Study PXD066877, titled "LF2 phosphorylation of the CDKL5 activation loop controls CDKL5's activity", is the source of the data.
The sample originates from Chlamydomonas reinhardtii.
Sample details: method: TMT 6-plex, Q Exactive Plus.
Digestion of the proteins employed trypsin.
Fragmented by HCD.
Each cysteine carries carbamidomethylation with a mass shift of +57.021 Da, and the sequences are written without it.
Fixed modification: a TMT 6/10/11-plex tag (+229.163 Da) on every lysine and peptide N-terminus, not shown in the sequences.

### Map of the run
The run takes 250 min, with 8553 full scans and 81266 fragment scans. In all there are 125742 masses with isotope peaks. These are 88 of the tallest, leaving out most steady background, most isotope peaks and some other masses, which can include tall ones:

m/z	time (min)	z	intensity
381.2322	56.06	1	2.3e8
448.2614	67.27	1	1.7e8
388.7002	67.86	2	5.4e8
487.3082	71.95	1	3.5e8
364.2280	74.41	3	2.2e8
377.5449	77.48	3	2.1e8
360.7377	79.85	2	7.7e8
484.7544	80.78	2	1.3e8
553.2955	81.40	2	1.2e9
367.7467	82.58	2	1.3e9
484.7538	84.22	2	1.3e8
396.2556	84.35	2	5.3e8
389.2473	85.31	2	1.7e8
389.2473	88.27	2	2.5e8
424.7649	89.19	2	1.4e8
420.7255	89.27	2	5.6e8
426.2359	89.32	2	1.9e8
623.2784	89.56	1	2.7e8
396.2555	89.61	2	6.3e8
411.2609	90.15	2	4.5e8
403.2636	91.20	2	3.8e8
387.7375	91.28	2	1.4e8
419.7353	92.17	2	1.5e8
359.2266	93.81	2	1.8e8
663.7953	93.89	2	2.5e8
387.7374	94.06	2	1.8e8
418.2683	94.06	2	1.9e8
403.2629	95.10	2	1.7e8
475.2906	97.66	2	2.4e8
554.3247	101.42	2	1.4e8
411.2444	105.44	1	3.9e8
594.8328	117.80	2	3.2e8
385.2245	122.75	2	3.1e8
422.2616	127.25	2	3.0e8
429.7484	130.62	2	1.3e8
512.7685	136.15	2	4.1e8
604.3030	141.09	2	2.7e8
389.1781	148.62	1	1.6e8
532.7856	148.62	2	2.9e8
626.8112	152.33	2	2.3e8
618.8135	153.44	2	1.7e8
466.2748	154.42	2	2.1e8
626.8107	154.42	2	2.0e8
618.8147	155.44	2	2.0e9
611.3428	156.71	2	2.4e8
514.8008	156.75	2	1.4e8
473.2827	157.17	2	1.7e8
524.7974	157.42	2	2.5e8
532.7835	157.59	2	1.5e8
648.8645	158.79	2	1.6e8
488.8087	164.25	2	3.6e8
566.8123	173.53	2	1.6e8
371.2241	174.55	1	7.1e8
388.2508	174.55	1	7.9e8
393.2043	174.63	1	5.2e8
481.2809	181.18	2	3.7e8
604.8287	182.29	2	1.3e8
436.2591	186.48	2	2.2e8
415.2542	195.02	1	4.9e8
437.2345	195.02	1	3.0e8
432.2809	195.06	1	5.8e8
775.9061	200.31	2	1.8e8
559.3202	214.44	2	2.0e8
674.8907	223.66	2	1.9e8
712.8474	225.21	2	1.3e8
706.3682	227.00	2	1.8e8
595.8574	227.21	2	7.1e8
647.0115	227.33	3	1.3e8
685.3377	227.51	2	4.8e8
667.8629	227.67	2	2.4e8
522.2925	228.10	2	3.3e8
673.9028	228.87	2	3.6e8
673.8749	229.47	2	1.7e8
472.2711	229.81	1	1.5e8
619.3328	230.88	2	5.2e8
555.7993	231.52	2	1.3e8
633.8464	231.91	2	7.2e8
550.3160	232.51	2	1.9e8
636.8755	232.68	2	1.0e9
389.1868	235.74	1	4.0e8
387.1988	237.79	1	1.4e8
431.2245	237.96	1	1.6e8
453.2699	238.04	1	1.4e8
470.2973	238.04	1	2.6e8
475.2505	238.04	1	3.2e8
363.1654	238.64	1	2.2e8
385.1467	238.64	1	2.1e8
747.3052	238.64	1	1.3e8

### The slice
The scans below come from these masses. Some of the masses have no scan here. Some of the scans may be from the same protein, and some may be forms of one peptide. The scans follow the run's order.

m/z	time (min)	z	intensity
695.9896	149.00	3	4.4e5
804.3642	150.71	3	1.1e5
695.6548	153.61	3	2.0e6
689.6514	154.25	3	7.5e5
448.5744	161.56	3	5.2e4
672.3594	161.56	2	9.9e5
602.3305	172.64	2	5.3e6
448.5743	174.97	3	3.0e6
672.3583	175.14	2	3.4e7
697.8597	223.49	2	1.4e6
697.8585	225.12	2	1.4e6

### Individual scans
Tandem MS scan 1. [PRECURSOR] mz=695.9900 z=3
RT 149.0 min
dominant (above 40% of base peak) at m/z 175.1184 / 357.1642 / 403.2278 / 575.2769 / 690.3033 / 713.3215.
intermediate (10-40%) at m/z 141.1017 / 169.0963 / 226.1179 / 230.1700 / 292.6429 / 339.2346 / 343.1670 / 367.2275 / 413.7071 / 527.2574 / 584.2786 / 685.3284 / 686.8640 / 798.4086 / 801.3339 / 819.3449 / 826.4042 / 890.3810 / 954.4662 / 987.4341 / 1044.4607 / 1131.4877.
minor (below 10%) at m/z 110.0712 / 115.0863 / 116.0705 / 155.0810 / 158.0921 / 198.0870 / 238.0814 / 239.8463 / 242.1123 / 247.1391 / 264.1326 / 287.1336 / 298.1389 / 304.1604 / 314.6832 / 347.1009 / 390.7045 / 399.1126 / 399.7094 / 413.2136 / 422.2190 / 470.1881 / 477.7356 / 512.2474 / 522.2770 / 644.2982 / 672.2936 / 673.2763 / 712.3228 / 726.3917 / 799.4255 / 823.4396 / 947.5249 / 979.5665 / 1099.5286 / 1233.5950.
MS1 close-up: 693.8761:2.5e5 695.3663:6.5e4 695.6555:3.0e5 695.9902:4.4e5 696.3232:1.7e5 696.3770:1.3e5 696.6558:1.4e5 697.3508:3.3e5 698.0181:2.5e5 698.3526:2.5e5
Suggested sequence: HCGELQSGPAEDGDVER with an M+1 precursor [99%]
Assignments: 110.0712 imm(H) | 141.1017 internal-PA-CO | 155.0810 internal-GP | 158.0921 y1-NH3 | 169.0963 internal-PA | 175.1184 y1 | 226.1179 internal-GPA | 230.1700 tag ion | 242.1123 internal-SGP | 264.1326 b2(2+) | 287.1336 y2-NH3 | 292.6429 b3(2+) | 298.1389 internal-PAE | 304.1604 y2 | 339.2346 a1 | 347.1009 internal-CGE | 357.1642 b4(2+) | 367.2275 b1 | 403.2278 y3 | 413.7071 b5(2+) | 470.1881 internal-PAEDG | 477.7356 b6(2+) | 512.2474 b7-H2O(2+) | 527.2574 b2 | 575.2769 y5 | 584.2786 b3 | 672.2936 y6-H2O | 673.2763 y6-NH3 | 685.3284 a4 | 690.3033 y6 | 713.3215 b4 | 798.4086 a5 | 801.3339 y7-H2O | 819.3449 y7 | 826.4042 b5 | 890.3810 y8 | 954.4662 b6 | 987.4341 y9 | 1044.4607 y10 | 1131.4877 y11

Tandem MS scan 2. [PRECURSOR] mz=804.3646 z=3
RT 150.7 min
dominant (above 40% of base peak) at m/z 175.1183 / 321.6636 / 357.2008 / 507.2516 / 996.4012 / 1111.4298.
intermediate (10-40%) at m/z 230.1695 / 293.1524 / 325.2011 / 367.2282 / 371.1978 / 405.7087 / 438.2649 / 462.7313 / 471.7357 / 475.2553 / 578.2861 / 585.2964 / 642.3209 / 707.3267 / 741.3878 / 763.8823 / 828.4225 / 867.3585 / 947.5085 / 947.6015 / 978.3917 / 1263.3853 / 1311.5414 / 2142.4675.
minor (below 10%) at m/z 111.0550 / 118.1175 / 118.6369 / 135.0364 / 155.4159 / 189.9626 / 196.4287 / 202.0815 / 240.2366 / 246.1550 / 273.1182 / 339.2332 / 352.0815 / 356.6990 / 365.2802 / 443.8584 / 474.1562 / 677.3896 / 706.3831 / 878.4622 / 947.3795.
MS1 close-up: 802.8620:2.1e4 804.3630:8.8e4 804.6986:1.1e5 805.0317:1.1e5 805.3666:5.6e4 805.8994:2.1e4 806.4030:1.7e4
Suggested sequence: HAM(ox)GVSNASSIDECEASSSAR [99%]
Assignments: 175.1183 y1 | 202.0815 internal-SN | 230.1695 tag ion | 246.1550 y2 | 273.1182 internal-SNA | 293.1524 b3(2+) | 321.6636 b4(2+) | 339.2332 a1 | 367.2282 b1 | 371.1978 b5(2+) | 405.7087 b6-H2O(2+) | 438.2649 b2 | 462.7313 b7-H2O(2+) | 471.7357 b7(2+) | 507.2516 y5 | 578.2861 y6 | 585.2964 b3 | 642.3209 b4 | 677.3896 b5-CH4SO | 707.3267 y7 | 741.3878 b5 | 828.4225 b6 | 867.3585 y8 | 878.4622 b7-CH4SO | 978.3917 y9-H2O | 996.4012 y9 | 1111.4298 y10 | 1311.5414 y12

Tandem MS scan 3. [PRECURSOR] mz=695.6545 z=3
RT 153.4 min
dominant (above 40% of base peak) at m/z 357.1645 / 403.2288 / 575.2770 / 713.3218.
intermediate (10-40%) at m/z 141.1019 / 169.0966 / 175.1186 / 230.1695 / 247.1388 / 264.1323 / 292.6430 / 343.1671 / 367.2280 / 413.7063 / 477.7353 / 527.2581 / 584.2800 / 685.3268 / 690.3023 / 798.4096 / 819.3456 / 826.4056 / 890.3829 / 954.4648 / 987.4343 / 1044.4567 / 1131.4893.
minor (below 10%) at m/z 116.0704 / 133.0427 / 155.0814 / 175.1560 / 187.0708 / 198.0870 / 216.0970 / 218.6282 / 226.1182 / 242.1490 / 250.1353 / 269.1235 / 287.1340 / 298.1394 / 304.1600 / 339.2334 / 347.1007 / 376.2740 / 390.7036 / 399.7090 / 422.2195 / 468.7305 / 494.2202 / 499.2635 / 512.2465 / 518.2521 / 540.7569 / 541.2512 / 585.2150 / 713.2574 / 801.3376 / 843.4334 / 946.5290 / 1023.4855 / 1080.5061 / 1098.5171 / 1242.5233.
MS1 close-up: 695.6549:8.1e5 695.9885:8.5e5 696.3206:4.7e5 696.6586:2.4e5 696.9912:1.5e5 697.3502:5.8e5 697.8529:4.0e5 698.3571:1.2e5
Suggested sequence: HCGELQSGPAEDGDVER [99%]
Assignments: 133.0427 imm(C(cam)) | 141.1019 internal-PA-CO | 155.0814 internal-GP | 169.0966 internal-PA | 175.1186 y1 | 187.0708 internal-GE | 198.0870 internal-QS-H2O | 216.0970 internal-QS | 226.1182 internal-GPA | 230.1695 tag ion | 242.1490 internal-LQ | 264.1323 b2(2+) | 287.1340 y2-NH3 | 292.6430 b3(2+) | 298.1394 internal-PAE | 304.1600 y2 | 339.2334 a1 | 347.1007 internal-CGE | 357.1645 b4(2+) | 367.2280 b1 | 403.2288 y3 | 413.7063 b5(2+) | 468.7305 b6-H2O(2+) | 477.7353 b6(2+) | 494.2202 y9(2+) | 499.2635 a2 | 512.2465 b7-H2O(2+) | 518.2521 y4 | 527.2581 b2 | 540.7569 b8-H2O(2+) | 541.2512 b8-NH3(2+) | 575.2770 y5 | 584.2800 b3 | 585.2150 internal-PAEDGD | 685.3268 a4 | 690.3023 y6 | 713.3218 b4 | 798.4096 a5 | 801.3376 y7-H2O | 819.3456 y7 | 826.4056 b5 | 890.3829 y8 | 954.4648 b6 | 987.4343 y9 | 1023.4855 b7-H2O | 1044.4567 y10 | 1080.5061 b8-H2O | 1098.5171 b8 | 1131.4893 y11 | 1242.5233 y12-NH3

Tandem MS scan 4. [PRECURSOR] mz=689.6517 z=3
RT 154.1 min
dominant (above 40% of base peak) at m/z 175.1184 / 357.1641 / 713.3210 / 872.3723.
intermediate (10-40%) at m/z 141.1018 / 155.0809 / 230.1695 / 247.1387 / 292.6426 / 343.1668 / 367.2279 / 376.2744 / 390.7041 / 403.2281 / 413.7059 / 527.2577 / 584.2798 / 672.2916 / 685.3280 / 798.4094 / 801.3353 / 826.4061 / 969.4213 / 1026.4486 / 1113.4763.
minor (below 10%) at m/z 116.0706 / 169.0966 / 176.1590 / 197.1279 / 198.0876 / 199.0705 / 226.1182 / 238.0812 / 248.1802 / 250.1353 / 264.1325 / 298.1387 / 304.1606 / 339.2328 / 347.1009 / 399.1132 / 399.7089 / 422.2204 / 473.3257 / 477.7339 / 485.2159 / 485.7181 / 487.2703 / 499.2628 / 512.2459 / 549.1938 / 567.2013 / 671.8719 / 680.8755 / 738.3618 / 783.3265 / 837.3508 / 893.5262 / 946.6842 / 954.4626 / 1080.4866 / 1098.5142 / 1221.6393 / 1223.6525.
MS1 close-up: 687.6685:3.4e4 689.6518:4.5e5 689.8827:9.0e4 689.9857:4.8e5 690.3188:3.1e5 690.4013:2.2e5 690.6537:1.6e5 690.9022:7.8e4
Suggested sequence: HCGELQSGPAEDGD(-h2o)VER [45%]; or HCGELQSGPAED(-h2o)GDVER [45%]
The peaks do not settle the modification site.
Assignments for the leading candidate: 141.1018 internal-PA-CO | 155.0809 internal-GP | 169.0966 internal-PA | 175.1184 y1 | 226.1182 internal-GPA | 230.1695 tag ion | 264.1325 b2(2+) | 292.6426 b3(2+) | 298.1387 internal-PAE | 304.1606 y2 | 339.2328 a1 | 347.1009 internal-CGE | 357.1641 b4(2+) | 367.2279 b1 | 399.1132 internal-EDGD(-h2o) | 403.2281 y3 | 413.7059 b5(2+) | 477.7339 b6(2+) | 485.2159 y9(2+) | 499.2628 a2 | 512.2459 b7-H2O(2+) | 527.2577 b2 | 567.2013 internal-PAEDGD(-h2o) | 584.2798 b3 | 672.2916 y6 | 685.3280 a4 | 713.3210 b4 | 783.3265 y7-H2O | 798.4094 a5 | 801.3353 y7 | 826.4061 b5 | 872.3723 y8 | 954.4626 b6 | 969.4213 y9 | 1026.4486 y10 | 1098.5142 b8 | 1113.4763 y11

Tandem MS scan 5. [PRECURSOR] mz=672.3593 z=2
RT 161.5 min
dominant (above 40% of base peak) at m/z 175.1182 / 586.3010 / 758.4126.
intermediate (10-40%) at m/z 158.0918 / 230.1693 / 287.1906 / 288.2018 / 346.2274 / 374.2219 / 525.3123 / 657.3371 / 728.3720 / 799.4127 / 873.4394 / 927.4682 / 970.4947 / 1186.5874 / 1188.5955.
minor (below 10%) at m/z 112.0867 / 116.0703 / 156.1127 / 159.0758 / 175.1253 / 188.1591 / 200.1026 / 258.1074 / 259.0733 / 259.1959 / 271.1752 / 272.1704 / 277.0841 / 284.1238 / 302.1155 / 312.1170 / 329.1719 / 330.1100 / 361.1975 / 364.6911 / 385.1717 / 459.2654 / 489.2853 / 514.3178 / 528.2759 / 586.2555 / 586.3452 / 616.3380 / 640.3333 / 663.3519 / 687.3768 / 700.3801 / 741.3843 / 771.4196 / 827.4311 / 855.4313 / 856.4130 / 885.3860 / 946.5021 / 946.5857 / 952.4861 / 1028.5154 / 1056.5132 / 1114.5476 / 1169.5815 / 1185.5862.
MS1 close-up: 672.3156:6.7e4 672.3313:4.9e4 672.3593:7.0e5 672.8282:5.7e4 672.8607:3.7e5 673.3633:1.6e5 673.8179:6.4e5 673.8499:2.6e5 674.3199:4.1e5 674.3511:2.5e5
Suggested sequence: GSPDAAAQELR [99%]
Assignments: 112.0867 imm(R-NH3) | 158.0918 y1-NH3 | 175.1182 y1 | 200.1026 internal-AQ | 230.1693 tag ion | 258.1074 internal-QE | 259.1959 a1 | 271.1752 y2-NH3 | 284.1238 internal-PDA | 287.1906 b1 | 288.2018 y2 | 346.2274 a2 | 374.2219 b2 | 528.2759 y4-NH3 | 586.3010 b4 | 616.3380 y5 | 657.3371 b5 | 663.3519 p-H2O(2+) | 687.3768 y6 | 700.3801 a6 | 728.3720 b6 | 741.3843 y7-NH3 | 758.4126 y7 | 771.4196 a7 | 799.4127 b7 | 855.4313 y8-H2O | 856.4130 y8-NH3 | 873.4394 y8 | 927.4682 b8 | 952.4861 y9-H2O | 970.4947 y9 | 1028.5154 a9 | 1056.5132 b9

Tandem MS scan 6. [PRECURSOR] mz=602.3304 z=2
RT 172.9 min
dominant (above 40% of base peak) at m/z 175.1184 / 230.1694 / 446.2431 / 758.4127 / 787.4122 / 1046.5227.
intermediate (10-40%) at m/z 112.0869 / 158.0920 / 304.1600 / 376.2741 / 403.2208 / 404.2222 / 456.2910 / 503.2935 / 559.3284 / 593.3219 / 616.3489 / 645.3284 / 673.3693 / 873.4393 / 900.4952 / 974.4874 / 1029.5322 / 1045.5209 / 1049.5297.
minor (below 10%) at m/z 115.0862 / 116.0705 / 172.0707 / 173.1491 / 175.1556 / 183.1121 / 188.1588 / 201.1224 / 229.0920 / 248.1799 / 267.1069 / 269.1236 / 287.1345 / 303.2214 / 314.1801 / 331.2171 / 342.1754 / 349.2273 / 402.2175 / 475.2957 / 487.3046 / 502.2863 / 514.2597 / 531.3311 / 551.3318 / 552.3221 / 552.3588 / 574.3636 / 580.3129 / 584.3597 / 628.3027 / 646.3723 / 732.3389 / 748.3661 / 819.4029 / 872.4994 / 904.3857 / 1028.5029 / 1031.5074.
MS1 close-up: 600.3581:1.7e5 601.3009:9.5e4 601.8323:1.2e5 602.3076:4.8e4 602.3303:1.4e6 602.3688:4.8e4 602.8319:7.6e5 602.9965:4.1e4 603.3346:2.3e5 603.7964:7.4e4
Suggested sequence: TDIGGNIER [99%]
Assignments: 112.0869 imm(R-NH3) | 158.0920 y1-NH3 | 172.0707 internal-GN | 175.1184 y1 | 229.0920 internal-GGN | 230.1694 tag ion | 287.1345 y2-NH3 | 303.2214 a1 | 304.1600 y2 | 331.2171 b1 | 342.1754 internal-IGGN | 446.2431 b2 | 514.2597 y4-NH3 | 531.3311 a3 | 559.3284 b3 | 593.3219 p-H2O(2+) | 616.3489 b4 | 628.3027 y6-NH3 | 645.3284 y6 | 673.3693 b5 | 758.4127 y7 | 787.4122 b6 | 872.4994 a7 | 873.4393 y8 | 900.4952 b7 | 1029.5322 b8

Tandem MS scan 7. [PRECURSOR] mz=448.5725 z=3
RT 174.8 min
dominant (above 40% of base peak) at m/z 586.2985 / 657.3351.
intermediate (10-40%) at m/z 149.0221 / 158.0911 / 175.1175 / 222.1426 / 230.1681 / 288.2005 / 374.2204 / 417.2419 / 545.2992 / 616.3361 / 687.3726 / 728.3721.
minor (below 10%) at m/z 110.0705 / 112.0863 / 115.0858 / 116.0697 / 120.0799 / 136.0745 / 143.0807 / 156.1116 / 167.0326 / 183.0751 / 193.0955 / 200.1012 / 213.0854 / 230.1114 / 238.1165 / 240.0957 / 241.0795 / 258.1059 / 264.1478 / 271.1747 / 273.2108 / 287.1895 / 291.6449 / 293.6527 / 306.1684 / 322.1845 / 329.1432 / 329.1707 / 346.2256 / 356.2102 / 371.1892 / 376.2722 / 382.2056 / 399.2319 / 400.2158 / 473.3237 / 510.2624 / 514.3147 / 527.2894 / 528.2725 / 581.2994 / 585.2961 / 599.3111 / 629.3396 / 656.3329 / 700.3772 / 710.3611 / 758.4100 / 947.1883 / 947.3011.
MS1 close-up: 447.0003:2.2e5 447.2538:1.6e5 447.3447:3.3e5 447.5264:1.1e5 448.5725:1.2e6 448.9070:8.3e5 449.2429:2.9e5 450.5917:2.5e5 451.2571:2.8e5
The same neutral mass as scan 5, in a different charge state, but 13 min later. Shared peaks include scan 5's b4, b5, b6, y1, y2, y5, y6 and y7.
Suggested sequence: GSPDAAAQELR [90%]
Assignments: 112.0863 imm(R-NH3) | 115.0858 internal-AA-CO | 143.0807 internal-AA | 158.0911 y1-NH3 | 175.1175 y1 | 200.1012 internal-AQ | 213.0854 internal-PD | 230.1114 internal-QE-CO | 230.1681 tag ion | 240.0957 internal-QE-H2O | 258.1059 internal-QE | 264.1478 y4-H2O(2+) | 271.1747 y2-NH3 | 287.1895 b1 | 288.2005 y2 | 329.1432 internal-AQE | 346.2256 a2 | 356.2102 b2-H2O | 371.1892 internal-QEL | 374.2204 b2 | 399.2319 y3-H2O | 400.2158 y3-NH3 | 417.2419 y3 | 527.2894 y4-H2O | 528.2725 y4-NH3 | 545.2992 y4 | 586.2985 b4 | 599.3111 y5-NH3 | 616.3361 y5 | 629.3396 a5 | 657.3351 b5 | 687.3726 y6 | 700.3772 a6 | 710.3611 b6-H2O | 728.3721 b6 | 758.4100 y7

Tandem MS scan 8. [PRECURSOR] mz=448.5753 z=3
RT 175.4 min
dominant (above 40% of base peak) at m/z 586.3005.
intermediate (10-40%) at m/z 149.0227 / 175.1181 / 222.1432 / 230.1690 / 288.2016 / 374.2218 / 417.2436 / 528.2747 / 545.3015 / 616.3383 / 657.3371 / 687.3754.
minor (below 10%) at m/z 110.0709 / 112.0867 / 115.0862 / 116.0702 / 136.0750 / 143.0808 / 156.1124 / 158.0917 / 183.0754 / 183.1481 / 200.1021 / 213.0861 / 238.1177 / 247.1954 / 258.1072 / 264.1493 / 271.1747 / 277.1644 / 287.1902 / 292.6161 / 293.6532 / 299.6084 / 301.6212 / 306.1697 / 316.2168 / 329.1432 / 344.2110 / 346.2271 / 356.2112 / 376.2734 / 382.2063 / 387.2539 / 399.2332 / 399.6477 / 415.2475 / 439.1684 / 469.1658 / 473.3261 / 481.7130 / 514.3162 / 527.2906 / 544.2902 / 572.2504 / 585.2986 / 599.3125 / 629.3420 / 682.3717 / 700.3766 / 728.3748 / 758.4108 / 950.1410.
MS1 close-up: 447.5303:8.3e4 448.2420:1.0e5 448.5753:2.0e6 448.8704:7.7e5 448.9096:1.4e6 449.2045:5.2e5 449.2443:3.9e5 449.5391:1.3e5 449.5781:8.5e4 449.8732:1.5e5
The same neutral mass as scan 5, at another charge, but 14 min later. The peaks in common include scan 5's b4, b5, b6, y1, y2, y5, y6 and y7.
Suggested sequence: GSPDAAAQELR [99%]
Assignments: 112.0867 imm(R-NH3) | 115.0862 internal-AA-CO | 143.0808 internal-AA | 158.0917 y1-NH3 | 175.1181 y1 | 200.1021 internal-AQ | 213.0861 internal-PD | 230.1690 tag ion | 258.1072 internal-QE | 264.1493 y4-H2O(2+) | 271.1747 y2-NH3 | 287.1902 b1 | 288.2016 y2 | 329.1432 internal-AQE | 346.2271 a2 | 356.2112 b2-H2O | 374.2218 b2 | 399.2332 y3-H2O | 417.2436 y3 | 527.2906 y4-H2O | 528.2747 y4-NH3 | 545.3015 y4 | 586.3005 b4 | 599.3125 y5-NH3 | 616.3383 y5 | 629.3420 a5 | 657.3371 b5 | 687.3754 y6 | 700.3766 a6 | 728.3748 b6 | 758.4108 y7

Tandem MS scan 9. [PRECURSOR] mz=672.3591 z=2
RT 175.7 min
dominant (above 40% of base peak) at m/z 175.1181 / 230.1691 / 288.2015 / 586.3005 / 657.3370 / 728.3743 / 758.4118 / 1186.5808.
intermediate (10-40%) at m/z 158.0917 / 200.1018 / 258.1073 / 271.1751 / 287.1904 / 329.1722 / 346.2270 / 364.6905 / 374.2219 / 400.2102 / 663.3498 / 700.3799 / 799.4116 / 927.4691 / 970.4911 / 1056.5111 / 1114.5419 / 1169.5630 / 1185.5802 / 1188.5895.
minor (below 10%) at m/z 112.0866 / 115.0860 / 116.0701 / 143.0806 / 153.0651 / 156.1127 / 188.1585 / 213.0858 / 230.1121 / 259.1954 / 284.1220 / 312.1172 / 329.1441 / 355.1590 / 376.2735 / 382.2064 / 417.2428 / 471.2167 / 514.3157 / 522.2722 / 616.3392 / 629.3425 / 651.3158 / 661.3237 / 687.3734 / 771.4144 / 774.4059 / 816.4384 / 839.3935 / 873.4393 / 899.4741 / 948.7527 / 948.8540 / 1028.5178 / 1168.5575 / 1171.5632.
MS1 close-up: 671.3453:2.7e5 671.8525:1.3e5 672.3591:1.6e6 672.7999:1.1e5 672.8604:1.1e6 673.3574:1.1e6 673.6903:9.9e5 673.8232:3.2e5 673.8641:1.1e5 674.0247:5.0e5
The same precursor as scan 5, but 14 min later. Recurring here: that scan's b9, y1, y2, y5, y6, y7, y8 and y9.
Suggested sequence: GSPDAAAQELR [99%]
Assignments: 112.0866 imm(R-NH3) | 115.0860 internal-AA-CO | 143.0806 internal-AA | 158.0917 y1-NH3 | 175.1181 y1 | 200.1018 internal-AQ | 213.0858 internal-PD | 230.1121 internal-QE-CO | 230.1691 tag ion | 258.1073 internal-QE | 259.1954 a1 | 271.1751 y2-NH3 | 284.1220 internal-PDA | 287.1904 b1 | 288.2015 y2 | 329.1441 internal-AQE | 346.2270 a2 | 355.1590 internal-PDAA | 374.2219 b2 | 417.2428 y3 | 586.3005 b4 | 616.3392 y5 | 629.3425 a5 | 657.3370 b5 | 663.3498 p-H2O(2+) | 687.3734 y6 | 700.3799 a6 | 728.3743 b6 | 758.4118 y7 | 771.4144 a7 | 799.4116 b7 | 873.4393 y8 | 899.4741 a8 | 927.4691 b8 | 970.4911 y9 | 1028.5178 a9 | 1056.5111 b9

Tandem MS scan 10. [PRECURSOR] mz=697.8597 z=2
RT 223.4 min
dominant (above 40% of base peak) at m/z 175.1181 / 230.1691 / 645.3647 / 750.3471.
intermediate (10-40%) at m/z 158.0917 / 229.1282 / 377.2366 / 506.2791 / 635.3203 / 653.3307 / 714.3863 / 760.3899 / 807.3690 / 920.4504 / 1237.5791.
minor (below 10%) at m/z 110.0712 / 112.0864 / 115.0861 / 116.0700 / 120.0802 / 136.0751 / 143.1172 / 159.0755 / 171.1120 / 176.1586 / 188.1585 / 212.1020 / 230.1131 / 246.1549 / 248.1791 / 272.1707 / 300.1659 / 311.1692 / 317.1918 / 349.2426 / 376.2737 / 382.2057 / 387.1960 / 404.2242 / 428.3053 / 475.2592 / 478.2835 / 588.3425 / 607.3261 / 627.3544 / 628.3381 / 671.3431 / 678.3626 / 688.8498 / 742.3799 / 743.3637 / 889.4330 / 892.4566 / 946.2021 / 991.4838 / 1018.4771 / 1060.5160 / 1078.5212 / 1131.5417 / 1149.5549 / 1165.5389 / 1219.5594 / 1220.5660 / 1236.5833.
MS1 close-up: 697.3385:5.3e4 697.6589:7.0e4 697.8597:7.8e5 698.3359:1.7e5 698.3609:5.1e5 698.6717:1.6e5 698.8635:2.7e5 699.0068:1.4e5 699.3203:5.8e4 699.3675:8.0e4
Suggested sequence: FEEN(deam)GLASAAR [99%]
Assignments: 112.0864 imm(R-NH3) | 120.0802 imm(F) | 143.1172 internal-GL-CO | 158.0917 y1-NH3 | 159.0755 internal-AS | 171.1120 internal-GL | 175.1181 y1 | 212.1020 internal-ASA-H2O | 229.1282 y2-NH3 | 230.1131 internal-ASA | 230.1691 tag ion | 246.1549 y2 | 300.1659 y3-NH3 | 317.1918 y3 | 349.2426 a1 | 377.2366 b1 | 387.1960 y4-NH3 | 404.2242 y4 | 475.2592 y5 | 478.2835 a2 | 506.2791 b2 | 588.3425 y6 | 607.3261 a3 | 627.3544 y7-H2O | 628.3381 y7-NH3 | 635.3203 b3 | 645.3647 y7 | 688.8498 p-H2O(2+) | 742.3799 y8-H2O | 743.3637 y8-NH3 | 750.3471 b4 | 760.3899 y8 | 807.3690 b5 | 889.4330 y9 | 892.4566 a6 | 920.4504 b6 | 991.4838 b7 | 1018.4771 y10 | 1060.5160 b8-H2O | 1078.5212 b8 | 1131.5417 b9-H2O | 1149.5549 b9

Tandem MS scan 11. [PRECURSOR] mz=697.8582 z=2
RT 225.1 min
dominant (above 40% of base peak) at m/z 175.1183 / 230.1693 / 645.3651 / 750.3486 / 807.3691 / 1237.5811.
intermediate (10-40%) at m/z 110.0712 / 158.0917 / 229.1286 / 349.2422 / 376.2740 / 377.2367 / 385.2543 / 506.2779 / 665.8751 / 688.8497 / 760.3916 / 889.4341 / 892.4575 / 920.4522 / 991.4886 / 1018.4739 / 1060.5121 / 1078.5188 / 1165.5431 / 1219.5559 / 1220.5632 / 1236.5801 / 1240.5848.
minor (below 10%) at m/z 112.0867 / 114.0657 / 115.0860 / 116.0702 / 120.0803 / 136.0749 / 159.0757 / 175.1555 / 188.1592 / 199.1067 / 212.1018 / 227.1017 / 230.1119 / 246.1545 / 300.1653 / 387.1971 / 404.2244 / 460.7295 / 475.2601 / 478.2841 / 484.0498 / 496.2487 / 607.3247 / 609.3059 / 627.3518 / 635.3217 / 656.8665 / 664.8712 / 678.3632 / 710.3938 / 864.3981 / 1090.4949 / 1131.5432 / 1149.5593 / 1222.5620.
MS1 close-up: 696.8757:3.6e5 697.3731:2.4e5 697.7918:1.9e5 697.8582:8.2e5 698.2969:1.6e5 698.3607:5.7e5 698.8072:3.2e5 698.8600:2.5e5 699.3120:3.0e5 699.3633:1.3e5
The same precursor as scan 10, but 2 min later. Recurring here: that scan's y1, y2, y4, y5, y7, y8, y9 and y10.
Suggested sequence: FEEN(deam)GLASAAR [99%]
Assignments: 112.0867 imm(R-NH3) | 120.0803 imm(F) | 158.0917 y1-NH3 | 159.0757 internal-AS | 175.1183 y1 | 212.1018 internal-ASA-H2O | 229.1286 y2-NH3 | 230.1119 internal-ASA | 230.1693 tag ion | 246.1545 y2 | 300.1653 y3-NH3 | 349.2422 a1 | 377.2367 b1 | 387.1971 y4-NH3 | 404.2244 y4 | 475.2601 y5 | 478.2841 a2 | 506.2779 b2 | 607.3247 a3 | 627.3518 y7-H2O | 635.3217 b3 | 645.3651 y7 | 688.8497 p-H2O(2+) | 750.3486 b4 | 760.3916 y8 | 807.3691 b5 | 889.4341 y9 | 892.4575 a6 | 920.4522 b6 | 991.4886 b7 | 1018.4739 y10 | 1060.5121 b8-H2O | 1078.5188 b8 | 1131.5432 b9-H2O | 1149.5593 b9

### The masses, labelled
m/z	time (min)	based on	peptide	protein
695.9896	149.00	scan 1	HCGELQSGPAEDGDVER with an M+1 precursor	Uncharacterized protein (A0A2K3DTF4)
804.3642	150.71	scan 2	HAM(ox)GVSNASSIDECEASSSAR	EF-hand domain-containing protein (A8HNF2)
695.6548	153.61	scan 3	HCGELQSGPAEDGDVER	Uncharacterized protein (A0A2K3DTF4)
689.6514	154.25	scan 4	HCGELQSGPAEDGD(-h2o)VER (site uncertain)	Uncharacterized protein (A0A2K3DTF4)
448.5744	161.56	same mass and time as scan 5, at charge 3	GSPDAAAQELR	Uncharacterized protein (A0A2K3DTF4)
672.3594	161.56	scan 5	GSPDAAAQELR	Uncharacterized protein (A0A2K3DTF4)
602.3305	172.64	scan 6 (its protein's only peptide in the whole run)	TDIGGNIER	Glycolipid transfer protein domain-containing protein (A0A2K3D402) (rests on one peptide)
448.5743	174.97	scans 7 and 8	GSPDAAAQELR	Uncharacterized protein (A0A2K3DTF4)
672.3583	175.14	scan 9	GSPDAAAQELR	Uncharacterized protein (A0A2K3DTF4)
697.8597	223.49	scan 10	FEEN(deam)GLASAAR	EF-hand domain-containing protein (A8HNF2)
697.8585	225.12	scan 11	FEEN(deam)GLASAAR	EF-hand domain-containing protein (A8HNF2)

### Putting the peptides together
- Scans 1, 3, 4, 5, 7, 8 and 9: 2 peptides of Uncharacterized protein (CHLRE_04g217914v5, A0A2K3DTF4). These scans cover residues 1049-1065 and 1146-1156 of its 1316 residues.
- Scans 2, 10 and 11: 2 peptides of EF-hand domain-containing protein (CHLRE_01g051050v5, A8HNF2). These scans cover residues 18-38 and 289-299 of its 758 residues.